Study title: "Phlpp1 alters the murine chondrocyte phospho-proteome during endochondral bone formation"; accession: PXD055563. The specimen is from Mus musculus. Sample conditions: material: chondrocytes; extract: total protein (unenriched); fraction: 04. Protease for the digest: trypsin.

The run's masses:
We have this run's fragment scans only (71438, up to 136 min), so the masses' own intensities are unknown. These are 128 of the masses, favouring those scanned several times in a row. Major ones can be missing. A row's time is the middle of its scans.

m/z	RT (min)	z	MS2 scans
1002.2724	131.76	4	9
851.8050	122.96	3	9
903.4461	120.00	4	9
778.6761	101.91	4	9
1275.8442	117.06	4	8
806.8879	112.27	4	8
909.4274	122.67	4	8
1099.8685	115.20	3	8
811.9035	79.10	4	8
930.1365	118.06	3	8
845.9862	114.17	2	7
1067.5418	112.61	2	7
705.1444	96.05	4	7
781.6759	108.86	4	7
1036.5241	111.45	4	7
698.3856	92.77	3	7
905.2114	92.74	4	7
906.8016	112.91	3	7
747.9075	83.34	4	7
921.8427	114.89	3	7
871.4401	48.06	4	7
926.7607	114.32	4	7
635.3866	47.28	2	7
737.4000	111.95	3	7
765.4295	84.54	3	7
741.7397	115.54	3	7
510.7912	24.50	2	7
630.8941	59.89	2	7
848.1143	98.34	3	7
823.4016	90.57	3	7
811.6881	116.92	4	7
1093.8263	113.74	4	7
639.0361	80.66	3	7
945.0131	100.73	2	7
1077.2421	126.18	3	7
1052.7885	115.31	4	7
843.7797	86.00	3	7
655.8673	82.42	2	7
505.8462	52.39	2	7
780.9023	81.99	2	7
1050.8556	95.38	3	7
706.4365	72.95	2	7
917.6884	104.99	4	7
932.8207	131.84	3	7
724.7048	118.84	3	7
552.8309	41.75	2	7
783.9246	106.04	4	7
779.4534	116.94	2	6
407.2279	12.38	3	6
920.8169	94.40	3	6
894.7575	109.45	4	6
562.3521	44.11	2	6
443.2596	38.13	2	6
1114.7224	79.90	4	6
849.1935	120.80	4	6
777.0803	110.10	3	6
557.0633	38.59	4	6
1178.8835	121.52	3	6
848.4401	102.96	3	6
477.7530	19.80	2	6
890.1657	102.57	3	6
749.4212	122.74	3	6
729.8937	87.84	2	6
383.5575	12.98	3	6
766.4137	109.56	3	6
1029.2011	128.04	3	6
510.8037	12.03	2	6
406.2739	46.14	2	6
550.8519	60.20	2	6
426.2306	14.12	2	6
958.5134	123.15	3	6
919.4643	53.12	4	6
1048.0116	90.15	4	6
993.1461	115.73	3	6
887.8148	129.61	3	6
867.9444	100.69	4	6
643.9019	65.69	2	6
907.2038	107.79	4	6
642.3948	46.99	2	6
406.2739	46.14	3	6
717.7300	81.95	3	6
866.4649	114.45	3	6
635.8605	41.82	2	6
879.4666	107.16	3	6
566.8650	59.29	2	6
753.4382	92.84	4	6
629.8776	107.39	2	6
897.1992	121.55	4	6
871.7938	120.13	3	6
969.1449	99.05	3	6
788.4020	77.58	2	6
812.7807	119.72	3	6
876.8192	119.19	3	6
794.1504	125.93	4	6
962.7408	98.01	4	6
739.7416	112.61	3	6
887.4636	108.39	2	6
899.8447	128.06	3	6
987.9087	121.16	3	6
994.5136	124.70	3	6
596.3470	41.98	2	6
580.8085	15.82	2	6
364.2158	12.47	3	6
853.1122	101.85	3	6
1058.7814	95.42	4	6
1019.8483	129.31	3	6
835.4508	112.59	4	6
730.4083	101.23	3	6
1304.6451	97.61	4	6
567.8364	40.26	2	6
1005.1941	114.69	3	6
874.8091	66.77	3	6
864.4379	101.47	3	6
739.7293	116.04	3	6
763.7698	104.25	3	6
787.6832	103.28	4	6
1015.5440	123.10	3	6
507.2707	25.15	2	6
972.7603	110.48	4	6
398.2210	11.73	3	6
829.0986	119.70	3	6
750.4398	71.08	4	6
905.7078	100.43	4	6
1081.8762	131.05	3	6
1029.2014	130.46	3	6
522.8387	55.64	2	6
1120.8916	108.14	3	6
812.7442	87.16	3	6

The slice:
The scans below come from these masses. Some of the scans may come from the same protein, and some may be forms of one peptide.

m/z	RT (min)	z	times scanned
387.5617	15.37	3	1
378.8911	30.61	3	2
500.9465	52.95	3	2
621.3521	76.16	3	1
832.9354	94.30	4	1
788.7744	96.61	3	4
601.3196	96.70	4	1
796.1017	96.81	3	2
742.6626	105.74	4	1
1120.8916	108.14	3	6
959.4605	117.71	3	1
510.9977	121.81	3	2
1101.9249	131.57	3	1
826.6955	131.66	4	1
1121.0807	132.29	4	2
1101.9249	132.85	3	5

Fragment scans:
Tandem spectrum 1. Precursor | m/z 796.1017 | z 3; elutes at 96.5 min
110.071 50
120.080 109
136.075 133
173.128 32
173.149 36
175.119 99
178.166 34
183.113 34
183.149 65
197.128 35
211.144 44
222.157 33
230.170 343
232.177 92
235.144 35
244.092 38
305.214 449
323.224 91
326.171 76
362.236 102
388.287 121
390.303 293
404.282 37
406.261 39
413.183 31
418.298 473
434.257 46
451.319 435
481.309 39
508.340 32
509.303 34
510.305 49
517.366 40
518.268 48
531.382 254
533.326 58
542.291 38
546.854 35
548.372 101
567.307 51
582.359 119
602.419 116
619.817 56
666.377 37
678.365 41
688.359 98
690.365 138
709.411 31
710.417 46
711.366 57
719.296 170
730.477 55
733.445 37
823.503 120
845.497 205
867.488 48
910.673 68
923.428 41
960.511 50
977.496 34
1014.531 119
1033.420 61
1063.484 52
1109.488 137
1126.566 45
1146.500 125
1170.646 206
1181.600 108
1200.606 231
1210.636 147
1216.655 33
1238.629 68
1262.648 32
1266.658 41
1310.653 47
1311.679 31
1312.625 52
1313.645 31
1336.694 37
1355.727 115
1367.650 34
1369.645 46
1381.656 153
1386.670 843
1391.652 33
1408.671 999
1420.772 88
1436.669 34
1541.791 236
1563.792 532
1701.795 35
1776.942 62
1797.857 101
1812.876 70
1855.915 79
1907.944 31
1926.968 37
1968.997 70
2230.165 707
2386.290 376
Proposed peptides:
1. (+304.21)-ILAQDGEGQPIDIQMK(+304.21) + a sodium ion in place of a proton (+21.982 Da) (site open) (90%)
Assignments: y1 +K(+304.21) 451.319, y2 +M 582.359, y3 +Q 710.417, y4 +I 823.503, y5 +D(+21.98) 960.511, y7 +PI 1170.646, y9 +GQ 1355.727, y9++ 678.365, y11 +GE 1541.791, y14 +AQD 1855.915, y15 +L 1968.997, b1 +(+304.21)-I 418.298, b2 +L 531.382, b3 +A 602.419, b4 +Q 730.477, b5 +D 845.497, b9 1216.655, b12 +PID(+21.98) 1563.792, a1 390.303, prec 2386.290, GEG internal 244.092, cleaved tag 305.214

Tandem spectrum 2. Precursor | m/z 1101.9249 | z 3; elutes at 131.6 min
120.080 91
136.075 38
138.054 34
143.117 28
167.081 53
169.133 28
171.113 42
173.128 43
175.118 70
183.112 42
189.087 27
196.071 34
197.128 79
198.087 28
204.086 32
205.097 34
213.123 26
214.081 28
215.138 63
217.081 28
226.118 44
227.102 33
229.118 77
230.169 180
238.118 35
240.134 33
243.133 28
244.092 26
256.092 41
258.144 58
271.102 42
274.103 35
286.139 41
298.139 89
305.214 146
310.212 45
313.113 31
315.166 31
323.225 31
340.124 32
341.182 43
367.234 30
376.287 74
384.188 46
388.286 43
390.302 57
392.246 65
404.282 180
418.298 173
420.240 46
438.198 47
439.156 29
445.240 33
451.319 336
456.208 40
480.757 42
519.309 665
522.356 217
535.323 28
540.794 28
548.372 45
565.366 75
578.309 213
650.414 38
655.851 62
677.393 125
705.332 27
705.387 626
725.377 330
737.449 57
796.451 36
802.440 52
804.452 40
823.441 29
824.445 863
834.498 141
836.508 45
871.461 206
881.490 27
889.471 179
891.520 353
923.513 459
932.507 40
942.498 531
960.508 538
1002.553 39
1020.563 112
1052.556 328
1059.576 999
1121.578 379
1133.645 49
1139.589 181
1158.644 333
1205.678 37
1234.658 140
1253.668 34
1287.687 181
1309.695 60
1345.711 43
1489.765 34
Proposed peptides:
1. (+304.21)-SADFVVESIGSEVGTLGFAIEGPSQAK(+304.21) (99%)
Assignments: y1 +K(+304.21) 451.319, y2 +A 522.356, y3 +Q 650.414, y4 +S 737.449, y5 +P 834.498, y6 +G 891.520, y7 +E 1020.563, y8 +I 1133.645, b1 +(+304.21)-S 392.246, b3 +AD 578.309, b4 +F 725.377, b5 +V 824.445, b6 +V 923.513, b7 +E 1052.556, b8 +S 1139.589, b10 +IG 1309.695, y7-H2O 1002.553, y15-NH3++ 881.490, b8-H2O 1121.578, b9-H2O 1234.658, a5 796.451, SIG-H2O internal 240.134, GSE-H2O internal 256.092, SIG internal 258.144, GSE internal 274.103, EVG internal 286.139, PSQA internal 384.188, immonium F 120.080, cleaved tag 305.214

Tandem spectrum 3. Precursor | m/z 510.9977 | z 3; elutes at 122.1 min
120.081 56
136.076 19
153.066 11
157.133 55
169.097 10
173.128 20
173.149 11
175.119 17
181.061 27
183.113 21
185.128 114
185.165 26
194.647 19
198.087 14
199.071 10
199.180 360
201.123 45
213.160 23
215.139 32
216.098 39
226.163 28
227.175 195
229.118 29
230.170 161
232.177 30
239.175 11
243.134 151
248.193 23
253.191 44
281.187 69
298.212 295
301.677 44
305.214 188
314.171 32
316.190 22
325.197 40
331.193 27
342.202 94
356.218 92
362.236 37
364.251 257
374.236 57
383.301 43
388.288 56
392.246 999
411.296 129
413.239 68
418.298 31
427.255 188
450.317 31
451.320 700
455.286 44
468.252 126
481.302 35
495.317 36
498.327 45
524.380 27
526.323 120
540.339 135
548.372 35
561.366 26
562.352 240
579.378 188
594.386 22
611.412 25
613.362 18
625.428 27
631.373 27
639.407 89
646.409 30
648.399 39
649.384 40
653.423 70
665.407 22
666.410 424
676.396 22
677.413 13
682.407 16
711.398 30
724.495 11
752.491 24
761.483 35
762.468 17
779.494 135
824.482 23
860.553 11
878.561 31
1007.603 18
Proposed peptides:
1. LIALLEVLSQK(+304.21) (99%)
Assignments: y1 +K(+304.21) 451.320, y1++ 226.163, y2 +Q 579.378, y3 +S 666.410, y4 +L 779.494, y5 +V 878.561, y6 +E 1007.603, b2 +LI 227.175, b3 +A 298.212, b4 +L 411.296, b5 +L 524.380, b6 +E 653.423, b7 +V 752.491, y2-H2O 561.366, y2-NH3 562.352, y3-H2O 648.399, y3-NH3 649.384, y3-NH3++ 325.197, y4-H2O 761.483, y4-NH3 762.468, y5-H2O 860.553, a2 199.180, a4 383.301, a6 625.428, a7 724.495, IA-CO internal 157.133, LS-CO internal 173.128, LS-H2O internal 183.113, IA internal 185.128, VL-CO internal 185.165, SQ-H2O internal 198.087, LS internal 201.123, VL internal 213.160, LE-CO internal 215.139, SQ internal 216.098, EV internal 229.118, LE internal 243.134, LEV internal 342.202, LLE internal 356.218, ALLE internal 427.255, LLEV internal 455.286, cleaved tag 305.214

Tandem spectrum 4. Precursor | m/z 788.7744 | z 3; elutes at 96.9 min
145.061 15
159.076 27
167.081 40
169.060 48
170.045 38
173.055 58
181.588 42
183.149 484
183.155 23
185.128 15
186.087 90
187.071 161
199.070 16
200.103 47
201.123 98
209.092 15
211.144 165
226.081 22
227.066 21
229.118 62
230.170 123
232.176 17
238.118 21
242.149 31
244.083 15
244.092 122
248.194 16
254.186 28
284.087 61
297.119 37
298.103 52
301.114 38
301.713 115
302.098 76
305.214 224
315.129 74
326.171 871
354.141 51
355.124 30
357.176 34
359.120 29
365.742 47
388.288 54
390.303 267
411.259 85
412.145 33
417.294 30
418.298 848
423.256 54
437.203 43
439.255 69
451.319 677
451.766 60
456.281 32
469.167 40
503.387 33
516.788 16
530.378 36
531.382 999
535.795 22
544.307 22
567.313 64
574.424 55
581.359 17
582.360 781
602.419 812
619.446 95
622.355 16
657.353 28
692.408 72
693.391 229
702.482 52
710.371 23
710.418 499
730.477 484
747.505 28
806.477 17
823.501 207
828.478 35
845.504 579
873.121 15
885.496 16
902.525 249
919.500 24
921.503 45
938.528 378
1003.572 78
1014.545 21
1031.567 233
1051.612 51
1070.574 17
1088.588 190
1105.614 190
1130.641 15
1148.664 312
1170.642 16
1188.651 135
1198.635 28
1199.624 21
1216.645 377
Against scan 1, this peptide measures about 21.98 Da lighter. The peaks in common include that scan's b3, b4, b5, b9, y1, y2, y3 and y4. Shifted by that mass: that scan's y5 to 938.528, y7 to 1148.664.
Proposed peptides:
1. (+304.21)-ILAQDGEGQPIDIQMK(+304.21) (99%)
Assignments: y1 +K(+304.21) 451.319, y2 +M 582.360, y3 +Q 710.418, y4 +I 823.501, y5 +D 938.528, y6 +I 1051.612, y7 +P 1148.664, b1 +(+304.21)-I 418.298, b2 +L 531.382, b3 +A 602.419, b4 +Q 730.477, b5 +D 845.504, b6 +G 902.525, b7 +E 1031.567, b8 +G 1088.588, b9 +Q 1216.645, y3-H2O 692.408, y3-NH3 693.391, y4-NH3 806.477, y5-NH3 921.503, b5-NH3 828.478, b6-NH3 885.496, b7-NH3 1014.545, b8-H2O 1070.574, b9-H2O 1198.635, b9-NH3 1199.624, a1 390.303, a2 503.387, a3 574.424, a4 702.482, a7 1003.572, a9 1188.651, DG-CO internal 145.061, GE-CO internal 159.076, GE-H2O internal 169.060, DG internal 173.055, PI-CO internal 183.149, LA internal 185.128, GQ internal 186.087, GE internal 187.071, AQ internal 200.103, ID-CO internal 201.123, PI internal 211.144, ID internal 229.118, IQ internal 242.149, QD internal 244.092, DGE-H2O internal 284.087, QDG internal 301.114, DGE internal 302.098, AQD internal 315.129, PID internal 326.171, DIQ internal 357.176, DGEG internal 359.120, PIDI internal 439.255, PIDIQ internal 567.313, cleaved tag 305.214

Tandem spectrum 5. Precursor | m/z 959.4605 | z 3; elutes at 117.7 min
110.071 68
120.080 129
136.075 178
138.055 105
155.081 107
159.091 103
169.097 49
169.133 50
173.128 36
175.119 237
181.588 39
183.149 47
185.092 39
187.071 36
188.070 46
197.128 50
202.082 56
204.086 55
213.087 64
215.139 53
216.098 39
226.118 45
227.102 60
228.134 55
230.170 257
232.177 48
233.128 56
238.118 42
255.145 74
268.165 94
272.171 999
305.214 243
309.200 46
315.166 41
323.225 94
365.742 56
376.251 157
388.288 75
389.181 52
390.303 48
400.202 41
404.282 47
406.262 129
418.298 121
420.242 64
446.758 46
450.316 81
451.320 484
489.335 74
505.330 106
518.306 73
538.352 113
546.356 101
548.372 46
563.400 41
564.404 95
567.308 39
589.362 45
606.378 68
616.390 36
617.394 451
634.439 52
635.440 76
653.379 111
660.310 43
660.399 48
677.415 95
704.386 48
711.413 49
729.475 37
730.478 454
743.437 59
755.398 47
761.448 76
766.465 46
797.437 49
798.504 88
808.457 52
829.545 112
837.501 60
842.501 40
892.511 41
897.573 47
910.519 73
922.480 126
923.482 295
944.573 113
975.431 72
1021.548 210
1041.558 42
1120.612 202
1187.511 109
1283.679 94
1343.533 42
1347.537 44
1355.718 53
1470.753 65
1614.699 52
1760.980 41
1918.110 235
Proposed peptides:
1. (+304.21)-ALGALVDSC(+57.02)APGLC(+57.02)PDWESWDPR (99%)
Assignments: y1 +R 175.119, y2 +P 272.171, y5 +SWD 660.310, y7 +WE 975.431, y9 +PD 1187.511, y10 +C(+57.02) 1347.537, y13 +PGL 1614.699, b1 +(+304.21)-A 376.251, b2 +L 489.335, b3 +G 546.356, b4 +A 617.394, b5 +L 730.478, b6 +V 829.545, b7 +D 944.573, y2-NH3 255.145, APG internal 226.118, PGL internal 268.165, immonium W 159.091, cleaved tag 305.214

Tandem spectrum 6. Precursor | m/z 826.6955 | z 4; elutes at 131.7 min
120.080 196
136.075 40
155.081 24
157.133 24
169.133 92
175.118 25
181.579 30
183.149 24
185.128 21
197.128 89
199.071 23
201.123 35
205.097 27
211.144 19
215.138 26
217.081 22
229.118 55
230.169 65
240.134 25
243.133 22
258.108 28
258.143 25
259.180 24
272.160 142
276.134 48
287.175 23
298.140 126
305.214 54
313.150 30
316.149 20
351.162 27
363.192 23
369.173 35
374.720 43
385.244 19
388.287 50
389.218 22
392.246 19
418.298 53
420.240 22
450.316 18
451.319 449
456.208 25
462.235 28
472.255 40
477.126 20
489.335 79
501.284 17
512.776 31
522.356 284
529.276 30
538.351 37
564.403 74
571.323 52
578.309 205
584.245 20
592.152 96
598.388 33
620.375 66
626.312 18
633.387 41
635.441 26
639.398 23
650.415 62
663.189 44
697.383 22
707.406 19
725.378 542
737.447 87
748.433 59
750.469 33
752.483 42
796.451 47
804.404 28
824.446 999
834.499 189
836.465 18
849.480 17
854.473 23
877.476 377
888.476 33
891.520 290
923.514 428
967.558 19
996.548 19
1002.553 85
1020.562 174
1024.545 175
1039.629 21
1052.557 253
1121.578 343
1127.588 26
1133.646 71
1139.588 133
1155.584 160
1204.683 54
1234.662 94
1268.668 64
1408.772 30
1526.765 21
Same neutral mass as scan 2, in a different charge state and at about the same time. Shared peaks include that scan's y1, y2, y3, y4, y5, y6, y7 and y8.
Proposed peptides:
1. (+304.21)-SADFVVESIGSEVGTLGFAIEGPSQAK(+304.21) (99%)
Assignments: y1 +K(+304.21) 451.319, y2 +A 522.356, y3 +Q 650.415, y4 +S 737.447, y5 +P 834.499, y6 +G 891.520, y7 +E 1020.562, y8 +I 1133.646, y9 +A 1204.683, y11 +GF 1408.772, b1 +(+304.21)-S 392.246, b3 +AD 578.309, b4 +F 725.378, b5 +V 824.446, b6 +V 923.514, b7 +E 1052.557, b8 +S 1139.588, y3-NH3 633.387, y7-H2O 1002.553, b8-H2O 1121.578, b9-H2O 1234.662, a4 697.383, a5 796.451, GP internal 155.081, AI-CO internal 157.133, AI internal 185.128, TL-H2O internal 197.128, ES-H2O internal 199.071, SI internal 201.123, GF internal 205.097, TL internal 215.138, ES internal 217.081, VE internal 229.118, SIG-H2O internal 240.134, IE internal 243.133, SIG internal 258.143, GTL internal 272.160, GFA internal 276.134, VES-H2O internal 298.140, PSQ internal 313.150, VES internal 316.149, LGFA internal 389.218, immonium F 120.080, cleaved tag 305.214

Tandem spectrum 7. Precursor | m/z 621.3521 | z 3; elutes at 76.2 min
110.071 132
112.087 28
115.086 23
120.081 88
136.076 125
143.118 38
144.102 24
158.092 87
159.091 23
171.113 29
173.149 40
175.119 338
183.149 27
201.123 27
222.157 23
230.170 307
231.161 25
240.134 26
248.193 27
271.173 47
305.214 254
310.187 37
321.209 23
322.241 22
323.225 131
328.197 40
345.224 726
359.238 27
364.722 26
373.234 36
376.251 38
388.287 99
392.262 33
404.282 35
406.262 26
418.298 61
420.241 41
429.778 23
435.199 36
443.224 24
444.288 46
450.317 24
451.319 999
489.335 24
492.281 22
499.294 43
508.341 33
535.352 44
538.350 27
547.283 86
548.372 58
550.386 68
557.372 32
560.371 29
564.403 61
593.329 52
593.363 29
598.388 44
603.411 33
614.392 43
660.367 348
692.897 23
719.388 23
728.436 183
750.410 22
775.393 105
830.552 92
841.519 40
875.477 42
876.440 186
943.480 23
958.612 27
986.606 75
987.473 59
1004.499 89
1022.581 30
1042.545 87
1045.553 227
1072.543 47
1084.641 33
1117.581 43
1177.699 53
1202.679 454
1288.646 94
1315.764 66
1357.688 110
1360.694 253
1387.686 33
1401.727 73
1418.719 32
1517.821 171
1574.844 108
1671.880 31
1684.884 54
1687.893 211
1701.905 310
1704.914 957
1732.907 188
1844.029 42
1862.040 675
Proposed peptides:
1. (+304.21)-RIGNLQTDLSDGLR (99%)
Assignments: y1 +R 175.119, y3 +GL 345.224, y5 +SD 547.283, y6 +L 660.367, y7 +D 775.393, y8 +T 876.440, y9 +Q 1004.499, y10 +L 1117.581, y12 +GN 1288.646, y13 +I 1401.727, b1++ +(+304.21)-R 231.161, b4++ +IGN 373.234, b5++ +L 429.778, b6 +Q 986.606, b8 +TD 1202.679, b9 +L 1315.764, b11 +SD 1517.821, b12 +G 1574.844, y1-NH3 158.092, y2-NH3 271.173, y3-NH3 328.197, y4-NH3 443.224, y9-NH3 987.473, b2-NH3 557.372, b3-NH3 614.392, b4-NH3 728.436, b4-NH3++ 364.722, b5-NH3 841.519, b8-NH3++ 593.329, b10-H2O++ 692.897, b11-H2O++ 750.410, a6 958.612, prec 1862.040, immonium R-NH3 112.087, cleaved tag 305.214

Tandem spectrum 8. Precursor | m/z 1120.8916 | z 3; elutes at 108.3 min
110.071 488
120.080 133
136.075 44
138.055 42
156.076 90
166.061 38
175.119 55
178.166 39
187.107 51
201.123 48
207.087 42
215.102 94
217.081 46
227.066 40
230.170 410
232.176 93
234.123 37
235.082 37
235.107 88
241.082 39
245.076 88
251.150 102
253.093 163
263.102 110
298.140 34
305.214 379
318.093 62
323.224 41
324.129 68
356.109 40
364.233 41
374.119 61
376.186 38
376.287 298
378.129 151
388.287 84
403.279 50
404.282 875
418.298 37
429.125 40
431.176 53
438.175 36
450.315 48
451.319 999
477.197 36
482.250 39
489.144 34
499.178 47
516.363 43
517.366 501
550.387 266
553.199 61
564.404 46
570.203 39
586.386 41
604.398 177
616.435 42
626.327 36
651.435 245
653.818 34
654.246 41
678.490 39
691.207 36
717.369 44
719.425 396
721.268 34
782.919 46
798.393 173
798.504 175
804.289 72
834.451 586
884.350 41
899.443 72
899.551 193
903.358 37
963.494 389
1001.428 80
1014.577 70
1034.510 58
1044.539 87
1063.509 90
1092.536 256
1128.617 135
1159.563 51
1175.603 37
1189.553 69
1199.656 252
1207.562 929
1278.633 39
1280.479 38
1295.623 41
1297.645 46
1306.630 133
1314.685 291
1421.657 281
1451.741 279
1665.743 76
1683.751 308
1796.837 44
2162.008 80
Proposed peptides:
1. (+304.21)-VLSDDEEDVDFDIIHN(+0.98)ANDTFTVK(+304.21) (99%)
Assignments: y1 +K(+304.21) 451.319, y2 +V 550.387, y3 +T 651.435, y4 +F 798.504, y5 +T 899.551, y6 +D 1014.577, y7 +N 1128.617, y8 +A 1199.656, y9 +N(+0.98) 1314.685, y10 +H 1451.741, y11++ +I 782.919, b1 +(+304.21)-V 404.282, b2 +L 517.366, b3 +S 604.398, b4 +D 719.425, b5 +D 834.451, b6 +E 963.494, b7 +E 1092.536, b8 +D 1207.562, b9 +V 1306.630, b10 +D 1421.657, b12 +FD 1683.751, b13 +I 1796.837, b16 +IHN(+0.98) 2162.008, y10-H2O++ 717.369, b3-H2O 586.386, b8-H2O 1189.553, b12-H2O 1665.743, a1 376.287, a9 1278.633, DV-CO internal 187.107, LS internal 201.123, DV internal 215.102, DT internal 217.081, DE-H2O internal 227.066, DF-CO internal 235.107, DE internal 245.076, IH internal 251.150, HN(+0.98) internal 253.093, DF internal 263.102, SDD internal 318.093, HN(+0.98)A internal 324.129, DEE-H2O internal 356.109, IIH internal 364.233, DEE internal 374.119, FDI internal 376.186, DFD internal 378.129, LSDD internal 431.176, HN(+0.98)AN internal 438.175, DVDF internal 477.197, DDEE internal 489.144, immonium H 110.071, immonium F 120.080, cleaved tag 305.214

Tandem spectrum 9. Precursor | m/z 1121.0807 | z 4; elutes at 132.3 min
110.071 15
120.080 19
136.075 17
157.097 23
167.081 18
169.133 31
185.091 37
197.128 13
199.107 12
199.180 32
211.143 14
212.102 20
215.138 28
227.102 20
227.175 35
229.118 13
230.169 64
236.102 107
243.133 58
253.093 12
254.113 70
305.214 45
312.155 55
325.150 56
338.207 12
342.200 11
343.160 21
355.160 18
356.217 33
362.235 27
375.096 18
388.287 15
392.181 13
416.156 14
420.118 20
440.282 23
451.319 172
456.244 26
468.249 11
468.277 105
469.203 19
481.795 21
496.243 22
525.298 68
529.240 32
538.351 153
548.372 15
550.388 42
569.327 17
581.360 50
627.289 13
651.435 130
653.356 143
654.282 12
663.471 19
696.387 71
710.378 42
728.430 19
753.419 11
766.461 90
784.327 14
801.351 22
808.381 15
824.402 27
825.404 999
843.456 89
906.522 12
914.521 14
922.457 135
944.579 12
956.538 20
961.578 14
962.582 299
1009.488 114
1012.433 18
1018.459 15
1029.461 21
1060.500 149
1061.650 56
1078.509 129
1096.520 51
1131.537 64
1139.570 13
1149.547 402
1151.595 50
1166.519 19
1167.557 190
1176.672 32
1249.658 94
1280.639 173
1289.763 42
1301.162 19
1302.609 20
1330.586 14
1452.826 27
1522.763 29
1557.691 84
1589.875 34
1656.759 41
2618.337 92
Proposed peptides:
1. (+304.21)-GYQGDPSSALLELLDPEQNANFLDHYLDVPVDLSK(+304.21) (99%)
Assignments: y1 +K(+304.21) 451.319, y2 +S 538.351, y3 +L 651.435, y4 +D 766.461, y6 +PV 962.582, y6++ 481.795, y7 +V 1061.650, y8 +D 1176.672, y9 +L 1289.763, y10 +Y 1452.826, y11 +H 1589.875, y20 2618.337, b1 +(+304.21)-G 362.235, b2 +Y 525.298, b3 +Q 653.356, b4 +G 710.378, b5 +D 825.404, b6 +P 922.457, b7 +S 1009.488, b8 +S 1096.520, b9 +A 1167.557, b10 +L 1280.639, b12 +LE 1522.763, y6-H2O 944.579, y20-NH3++ 1301.162, b5-NH3 808.381, b8-H2O 1078.509, b9-H2O 1149.547, PS-CO internal 157.097, PS-H2O internal 167.081, VP-CO internal 169.133, PS internal 185.091, VP internal 197.128, PE-CO internal 199.107, LL-CO internal 199.180, LE-CO internal 215.138, PE internal 227.102, LL internal 227.175, LD internal 229.118, LE internal 243.133, DH internal 253.093, DVP internal 312.155, LLE-H2O internal 338.207, LLD internal 342.200, PSSA internal 343.160, PEQ internal 355.160, LLE internal 356.217, YLD internal 392.181, DHY internal 416.156, PSSAL internal 456.244, PEQN internal 469.203, LDHY internal 529.240, PSSALL internal 569.327, PEQNAN internal 654.282, immonium H 110.071, immonium F 120.080, immonium Y 136.075, cleaved tag 305.214

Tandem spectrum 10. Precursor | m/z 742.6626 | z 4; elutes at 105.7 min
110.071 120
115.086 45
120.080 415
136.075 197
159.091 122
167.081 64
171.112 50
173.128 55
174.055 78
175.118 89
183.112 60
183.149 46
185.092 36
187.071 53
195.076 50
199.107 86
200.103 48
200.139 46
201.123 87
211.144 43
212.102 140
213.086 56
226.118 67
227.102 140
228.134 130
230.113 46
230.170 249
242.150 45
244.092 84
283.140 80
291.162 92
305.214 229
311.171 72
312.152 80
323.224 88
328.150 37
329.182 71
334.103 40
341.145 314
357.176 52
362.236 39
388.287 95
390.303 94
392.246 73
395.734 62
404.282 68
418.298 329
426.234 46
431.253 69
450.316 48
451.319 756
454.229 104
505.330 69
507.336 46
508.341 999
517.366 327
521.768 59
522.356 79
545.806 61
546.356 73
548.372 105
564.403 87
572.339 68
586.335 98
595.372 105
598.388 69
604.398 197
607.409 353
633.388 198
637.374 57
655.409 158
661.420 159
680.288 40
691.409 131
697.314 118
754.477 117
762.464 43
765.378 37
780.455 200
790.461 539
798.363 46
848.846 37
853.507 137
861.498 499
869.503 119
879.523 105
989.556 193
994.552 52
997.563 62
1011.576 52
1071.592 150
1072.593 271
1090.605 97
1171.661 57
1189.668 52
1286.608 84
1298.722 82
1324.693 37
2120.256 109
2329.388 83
Proposed peptides:
1. (+304.21)-IVSGEAQTVQVTPENLQDFVGK(+304.21) (99%)
Assignments: y1 +K(+304.21) 451.319, y2 +G 508.341, y3 +V 607.409, y4 +F 754.477, y5 +D 869.503, y6 +Q 997.563, b1 +(+304.21)-I 418.298, b2 +V 517.366, b3 +S 604.398, b4 +G 661.420, b5 +E 790.461, b6 +A 861.498, b7 +Q 989.556, b8 +T 1090.605, b9 +V 1189.668, b8-H2O 1072.593, b9-H2O 1171.661, a1 390.303, a5 762.464, TP-CO internal 171.112, TV-CO internal 173.128, TV-H2O internal 183.112, GE internal 187.071, TP internal 199.107, AQ internal 200.103, VQ-CO internal 200.139, TV internal 201.123, QT-H2O internal 212.102, PE internal 227.102, VQ internal 228.134, QT internal 230.113, LQ internal 242.150, EN internal 244.092, QTV-H2O internal 311.171, TPE internal 328.150, QTV internal 329.182, PEN internal 341.145, ENL internal 357.176, QVTP internal 426.234, PENL internal 454.229, PENLQD internal 697.314, immonium F 120.080, cleaved tag 305.214

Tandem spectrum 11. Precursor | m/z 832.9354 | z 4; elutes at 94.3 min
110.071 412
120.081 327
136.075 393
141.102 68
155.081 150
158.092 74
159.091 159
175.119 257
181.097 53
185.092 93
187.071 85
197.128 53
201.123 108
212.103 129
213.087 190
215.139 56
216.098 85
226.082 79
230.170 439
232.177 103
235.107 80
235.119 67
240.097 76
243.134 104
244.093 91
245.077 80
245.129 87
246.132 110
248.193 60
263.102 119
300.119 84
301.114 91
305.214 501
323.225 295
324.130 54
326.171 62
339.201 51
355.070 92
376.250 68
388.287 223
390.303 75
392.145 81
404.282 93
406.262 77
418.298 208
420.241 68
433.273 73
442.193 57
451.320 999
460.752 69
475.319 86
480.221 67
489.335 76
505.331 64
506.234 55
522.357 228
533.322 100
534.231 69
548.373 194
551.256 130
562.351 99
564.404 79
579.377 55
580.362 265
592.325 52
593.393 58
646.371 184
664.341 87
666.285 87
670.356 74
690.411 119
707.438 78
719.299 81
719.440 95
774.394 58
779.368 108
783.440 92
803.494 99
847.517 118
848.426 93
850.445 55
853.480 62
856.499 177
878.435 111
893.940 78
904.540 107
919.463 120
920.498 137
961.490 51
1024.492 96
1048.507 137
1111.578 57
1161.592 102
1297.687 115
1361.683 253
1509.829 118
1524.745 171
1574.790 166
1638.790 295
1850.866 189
Proposed peptides:
1. (+304.21)-M(+15.99)AFIHPATGDYNPDLVQAYGPGLEK(+304.21) (90%)
Assignments: y1 +K(+304.21) 451.320, y2 +E 580.362, y5 +PGL 847.517, y6 +G 904.540, b3 +(+304.21)-M(+15.99)AF 670.356, b4 +I 783.440, b5 +H 920.498, b5++ 460.752, b10 1361.683, b11 +Y 1524.745, b12 +N 1638.790, b14 +PD 1850.866, y2-H2O 562.351, b4-CH4SO 719.440, b5-CH4SO 856.499, b10-CH4SO 1297.687, b12-CH4SO 1574.790, GPG internal 212.103, PDL internal 326.171, PATGD internal 442.193, immonium H 110.071, immonium F 120.081, immonium Y 136.075, cleaved tag 305.214

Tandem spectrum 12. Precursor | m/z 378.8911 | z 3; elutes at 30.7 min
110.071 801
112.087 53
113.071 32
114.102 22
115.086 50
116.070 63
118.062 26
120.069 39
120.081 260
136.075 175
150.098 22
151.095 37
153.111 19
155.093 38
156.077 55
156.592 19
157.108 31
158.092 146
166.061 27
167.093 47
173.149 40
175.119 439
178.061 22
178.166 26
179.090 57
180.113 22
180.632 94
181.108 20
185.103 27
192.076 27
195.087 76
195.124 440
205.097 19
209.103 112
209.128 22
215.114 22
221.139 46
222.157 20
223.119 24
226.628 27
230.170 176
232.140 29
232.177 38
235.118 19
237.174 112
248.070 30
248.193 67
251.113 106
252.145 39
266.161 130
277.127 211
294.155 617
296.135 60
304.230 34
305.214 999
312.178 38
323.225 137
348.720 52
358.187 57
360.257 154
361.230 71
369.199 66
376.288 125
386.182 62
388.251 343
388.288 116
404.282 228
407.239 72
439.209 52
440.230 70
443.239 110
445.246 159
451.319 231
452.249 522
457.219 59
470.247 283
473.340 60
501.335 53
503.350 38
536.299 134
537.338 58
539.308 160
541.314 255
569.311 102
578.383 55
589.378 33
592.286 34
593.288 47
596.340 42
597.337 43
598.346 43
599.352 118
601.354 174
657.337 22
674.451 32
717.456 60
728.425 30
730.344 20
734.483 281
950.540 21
Proposed peptides:
1. (+304.21)-M(+15.99)IVTGHR selected as M+1 (90%)
Assignments: y1 +R 175.119, y2 +H 312.178, y2++ 156.592, y3 +G 369.199, y3++ 185.103, y4 +T 470.247, y5 +V 569.311, b1 +(+304.21)-M(+15.99) 452.249, y1-H2O 157.108, y1-NH3 158.092, b2-CH4SO 501.335, a2 537.338, TGH internal 296.135, immonium H 110.071, immonium R-NH3 112.087, cleaved tag 305.214

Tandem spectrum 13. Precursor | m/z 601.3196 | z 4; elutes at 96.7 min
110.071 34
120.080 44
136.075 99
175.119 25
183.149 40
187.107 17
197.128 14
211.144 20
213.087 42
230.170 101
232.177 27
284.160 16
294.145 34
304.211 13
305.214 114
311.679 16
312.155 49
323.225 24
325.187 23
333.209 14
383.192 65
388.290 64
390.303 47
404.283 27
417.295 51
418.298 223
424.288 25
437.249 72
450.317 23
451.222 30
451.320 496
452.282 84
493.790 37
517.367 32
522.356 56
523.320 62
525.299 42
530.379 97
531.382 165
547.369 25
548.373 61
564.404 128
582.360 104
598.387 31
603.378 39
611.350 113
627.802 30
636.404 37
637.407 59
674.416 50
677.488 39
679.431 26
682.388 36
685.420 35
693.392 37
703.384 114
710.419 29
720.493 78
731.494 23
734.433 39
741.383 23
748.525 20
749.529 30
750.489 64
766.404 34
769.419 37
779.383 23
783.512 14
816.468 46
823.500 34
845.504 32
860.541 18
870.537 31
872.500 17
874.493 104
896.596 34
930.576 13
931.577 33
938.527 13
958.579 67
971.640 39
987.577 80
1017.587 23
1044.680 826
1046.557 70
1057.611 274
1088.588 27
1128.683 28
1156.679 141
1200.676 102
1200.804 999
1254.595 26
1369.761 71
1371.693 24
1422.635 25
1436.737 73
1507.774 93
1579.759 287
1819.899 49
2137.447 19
Proposed peptides: no reliable match

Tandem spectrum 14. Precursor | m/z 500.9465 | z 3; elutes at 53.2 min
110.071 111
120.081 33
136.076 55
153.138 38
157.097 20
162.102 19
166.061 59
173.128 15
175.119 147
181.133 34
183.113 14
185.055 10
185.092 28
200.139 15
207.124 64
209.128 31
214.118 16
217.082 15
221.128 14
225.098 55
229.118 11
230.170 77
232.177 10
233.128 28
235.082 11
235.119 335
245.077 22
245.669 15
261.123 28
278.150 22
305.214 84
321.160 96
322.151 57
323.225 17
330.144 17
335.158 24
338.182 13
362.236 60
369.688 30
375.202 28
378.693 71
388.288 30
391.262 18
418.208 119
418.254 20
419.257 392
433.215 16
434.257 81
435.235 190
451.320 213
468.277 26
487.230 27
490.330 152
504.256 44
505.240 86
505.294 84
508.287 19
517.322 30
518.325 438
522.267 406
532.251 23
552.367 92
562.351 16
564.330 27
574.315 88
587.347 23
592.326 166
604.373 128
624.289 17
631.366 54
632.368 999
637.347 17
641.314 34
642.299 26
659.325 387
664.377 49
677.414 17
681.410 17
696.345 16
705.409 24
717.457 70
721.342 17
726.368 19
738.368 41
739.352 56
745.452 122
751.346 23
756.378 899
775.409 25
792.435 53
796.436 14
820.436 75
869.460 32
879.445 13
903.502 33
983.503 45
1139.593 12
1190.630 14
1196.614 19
Proposed peptides:
1. (+304.21)-GGVNIPHSPYR (99%)
Assignments: y1 +R 175.119, y2 +Y 338.182, y3 +P 435.235, y4 +S 522.267, y5 +H 659.325, y6 +P 756.378, y6++ 378.693, y7 +I 869.460, y8 +N 983.503, y10 +GV 1139.593, b1 +(+304.21)-G 362.236, b2 +G 419.257, b3 +V 518.325, b4 +N 632.368, b5 +I 745.452, y3-NH3 418.208, y4-H2O 504.256, y4-NH3 505.240, y5-H2O 641.314, y5-NH3 642.299, y6-H2O 738.368, y6-NH3 739.352, y6-H2O++ 369.688, a2 391.262, a3 490.330, a4 604.373, a5 717.457, GV internal 157.097, SP internal 185.092, PH-CO internal 207.124, VN internal 214.118, HS internal 225.098, PY-CO internal 233.128, PH internal 235.119, PY internal 261.123, PHS internal 322.151, immonium H 110.071, immonium Y 136.076, cleaved tag 305.214

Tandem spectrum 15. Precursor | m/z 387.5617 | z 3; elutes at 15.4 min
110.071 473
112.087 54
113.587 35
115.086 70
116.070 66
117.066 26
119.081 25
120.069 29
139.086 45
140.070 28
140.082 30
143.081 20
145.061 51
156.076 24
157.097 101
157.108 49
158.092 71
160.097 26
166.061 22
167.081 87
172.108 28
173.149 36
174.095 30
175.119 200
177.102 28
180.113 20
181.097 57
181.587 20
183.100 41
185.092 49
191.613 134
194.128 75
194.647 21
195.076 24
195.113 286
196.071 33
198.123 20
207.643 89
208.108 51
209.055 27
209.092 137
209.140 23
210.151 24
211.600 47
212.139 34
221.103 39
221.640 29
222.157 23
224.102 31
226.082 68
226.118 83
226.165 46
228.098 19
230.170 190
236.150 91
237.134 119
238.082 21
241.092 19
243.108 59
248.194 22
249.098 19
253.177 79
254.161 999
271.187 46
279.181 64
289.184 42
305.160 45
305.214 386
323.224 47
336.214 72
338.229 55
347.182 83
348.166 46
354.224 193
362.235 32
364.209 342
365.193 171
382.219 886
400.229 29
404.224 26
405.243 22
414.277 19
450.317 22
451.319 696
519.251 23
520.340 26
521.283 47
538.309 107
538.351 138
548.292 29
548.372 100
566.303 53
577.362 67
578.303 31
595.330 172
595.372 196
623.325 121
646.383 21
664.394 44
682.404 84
Proposed peptides:
1. RPQPSGSK(+304.21) (99%)
Assignments: y1 +K(+304.21) 451.319, y1++ 226.165, y2 +S 538.351, y3 +G 595.372, y4 +S 682.404, b2 +RP 254.161, b3 +Q 382.219, b3++ 191.613, b5 +PS 566.303, b6 +G 623.325, y2-H2O 520.340, y3-H2O 577.362, y3-H2O++ 289.184, y4-H2O 664.394, b2-H2O 236.150, b2-NH3 237.134, b3-H2O 364.209, b3-NH3 365.193, b3-NH3++ 183.100, b5-H2O 548.292, a3 354.224, a5 538.309, a6 595.330, SG-CO internal 117.066, SG internal 145.061, PS-CO internal 157.097, PS-H2O internal 167.081, PS internal 185.092, PQ-CO internal 198.123, PQ internal 226.118, immonium R-NH3 112.087, cleaved tag 305.214

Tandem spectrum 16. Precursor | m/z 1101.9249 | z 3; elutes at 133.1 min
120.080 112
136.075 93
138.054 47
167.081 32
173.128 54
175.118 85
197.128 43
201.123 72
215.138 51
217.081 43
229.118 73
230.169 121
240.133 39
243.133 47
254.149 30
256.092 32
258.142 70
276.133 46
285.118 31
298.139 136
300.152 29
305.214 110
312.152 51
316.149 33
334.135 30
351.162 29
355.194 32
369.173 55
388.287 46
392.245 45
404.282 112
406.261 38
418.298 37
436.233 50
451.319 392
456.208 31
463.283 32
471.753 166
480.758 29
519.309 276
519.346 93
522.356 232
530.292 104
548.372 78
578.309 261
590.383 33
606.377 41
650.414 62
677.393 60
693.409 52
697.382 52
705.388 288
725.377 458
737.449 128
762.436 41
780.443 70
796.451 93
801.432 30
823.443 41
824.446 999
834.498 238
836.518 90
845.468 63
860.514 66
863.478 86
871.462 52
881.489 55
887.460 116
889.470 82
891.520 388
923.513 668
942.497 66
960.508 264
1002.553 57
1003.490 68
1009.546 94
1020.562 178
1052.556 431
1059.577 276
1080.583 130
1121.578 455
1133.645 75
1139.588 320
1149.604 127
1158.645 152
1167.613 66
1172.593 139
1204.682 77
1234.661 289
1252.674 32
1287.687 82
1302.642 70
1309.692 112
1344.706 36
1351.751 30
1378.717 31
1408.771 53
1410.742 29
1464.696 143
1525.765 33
Same precursor as scan 2, but 2 min later. The peaks in common include scan 2's y1, y2, y3, y4, y5, y6, y7 and y8.
Proposed peptides:
1. (+304.21)-SADFVVESIGSEVGTLGFAIEGPSQAK(+304.21) (99%)
Assignments: y1 +K(+304.21) 451.319, y2 +A 522.356, y3 +Q 650.414, y4 +S 737.449, y5 +P 834.498, y6 +G 891.520, y7 +E 1020.562, y8 +I 1133.645, y9 +A 1204.682, y10 +F 1351.751, y11 +G 1408.771, b1 +(+304.21)-S 392.245, b2 +A 463.283, b3 +D 578.309, b4 +F 725.377, b5 +V 824.446, b6 +V 923.513, b7 +E 1052.556, b8 +S 1139.588, b9 +I 1252.674, b10 +G 1309.692, b12 +SE 1525.765, y7-H2O 1002.553, y15-NH3++ 881.489, b8-H2O 1121.578, b9-H2O 1234.661, b11-H2O 1378.717, a4 697.382, a5 796.451, SI-CO internal 173.128, TL-H2O internal 197.128, SI internal 201.123, TL internal 215.138, ES internal 217.081, VE internal 229.118, IE internal 243.133, GFA internal 276.133, VES-H2O internal 298.139, IEG internal 300.152, VES internal 316.149, immonium F 120.080, cleaved tag 305.214
Another precursor seems to contribute: (+304.21)-TLSSSTQASIEIDSLYEGIDFYTSITR (3+, m/z 1101.23): y1 175.118, b2 519.346, b3 606.377, b4 693.409, b5 780.443, y7 887.460, b7 1009.546, b8 1080.583, b9 1167.613, y10 1172.593, y12 1464.696

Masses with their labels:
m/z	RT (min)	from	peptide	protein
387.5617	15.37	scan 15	RPQPSGSK(+304.21)	Lonp1
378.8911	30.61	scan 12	(+304.21)-M(+15.99)IVTGHR selected as M+1	Lonp1
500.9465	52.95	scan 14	(+304.21)-GGVNIPHSPYR	Flnb
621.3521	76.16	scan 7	(+304.21)-RIGNLQTDLSDGLR	Flnb
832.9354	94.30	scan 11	(+304.21)-M(+15.99)AFIHPATGDYNPDLVQAYGPGLEK(+304.21)	Flnb
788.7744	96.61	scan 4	(+304.21)-ILAQDGEGQPIDIQMK(+304.21)	Flnb
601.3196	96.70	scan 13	not assigned	-
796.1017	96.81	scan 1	(+304.21)-ILAQDGEGQPIDIQMK(+304.21) with a sodium ion in place of a proton (+21.982 Da); the site is not settled	Flnb
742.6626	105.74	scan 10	(+304.21)-IVSGEAQTVQVTPENLQDFVGK(+304.21)	Lonp1
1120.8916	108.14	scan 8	(+304.21)-VLSDDEEDVDFDIIHN(+0.98)ANDTFTVK(+304.21)	Flnb
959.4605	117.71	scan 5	(+304.21)-ALGALVDSC(+57.02)APGLC(+57.02)PDWESWDPR	Flnb
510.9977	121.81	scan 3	LIALLEVLSQK(+304.21)	Flnb (or a close relative)
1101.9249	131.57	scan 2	(+304.21)-SADFVVESIGSEVGTLGFAIEGPSQAK(+304.21)	Flnb
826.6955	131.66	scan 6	(+304.21)-SADFVVESIGSEVGTLGFAIEGPSQAK(+304.21)	Flnb
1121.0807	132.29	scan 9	(+304.21)-GYQGDPSSALLELLDPEQNANFLDHYLDVPVDLSK(+304.21)	Lonp1
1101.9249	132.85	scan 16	(+304.21)-SADFVVESIGSEVGTLGFAIEGPSQAK(+304.21)	Flnb

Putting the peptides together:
- Scans 1, 2, 3, 4, 5, 6, 7, 8, 11, 14 and 16: 8 peptides of Filamin-B (Flnb, Q80X90). These scans cover residues 36-60, 170-192, 567-593, 633-657, 682-697, 723-733 and 787-810 of its 2602 residues. 1 of the peptides could also come from a close relative.
- Scans 9, 10, 12 and 15: 4 peptides of Lon protease homolog, mitochondrial (Lonp1, Q8CGK3). These scans cover residues 194-200, 587-621, 716-737 and 775-782 of its 949 residues.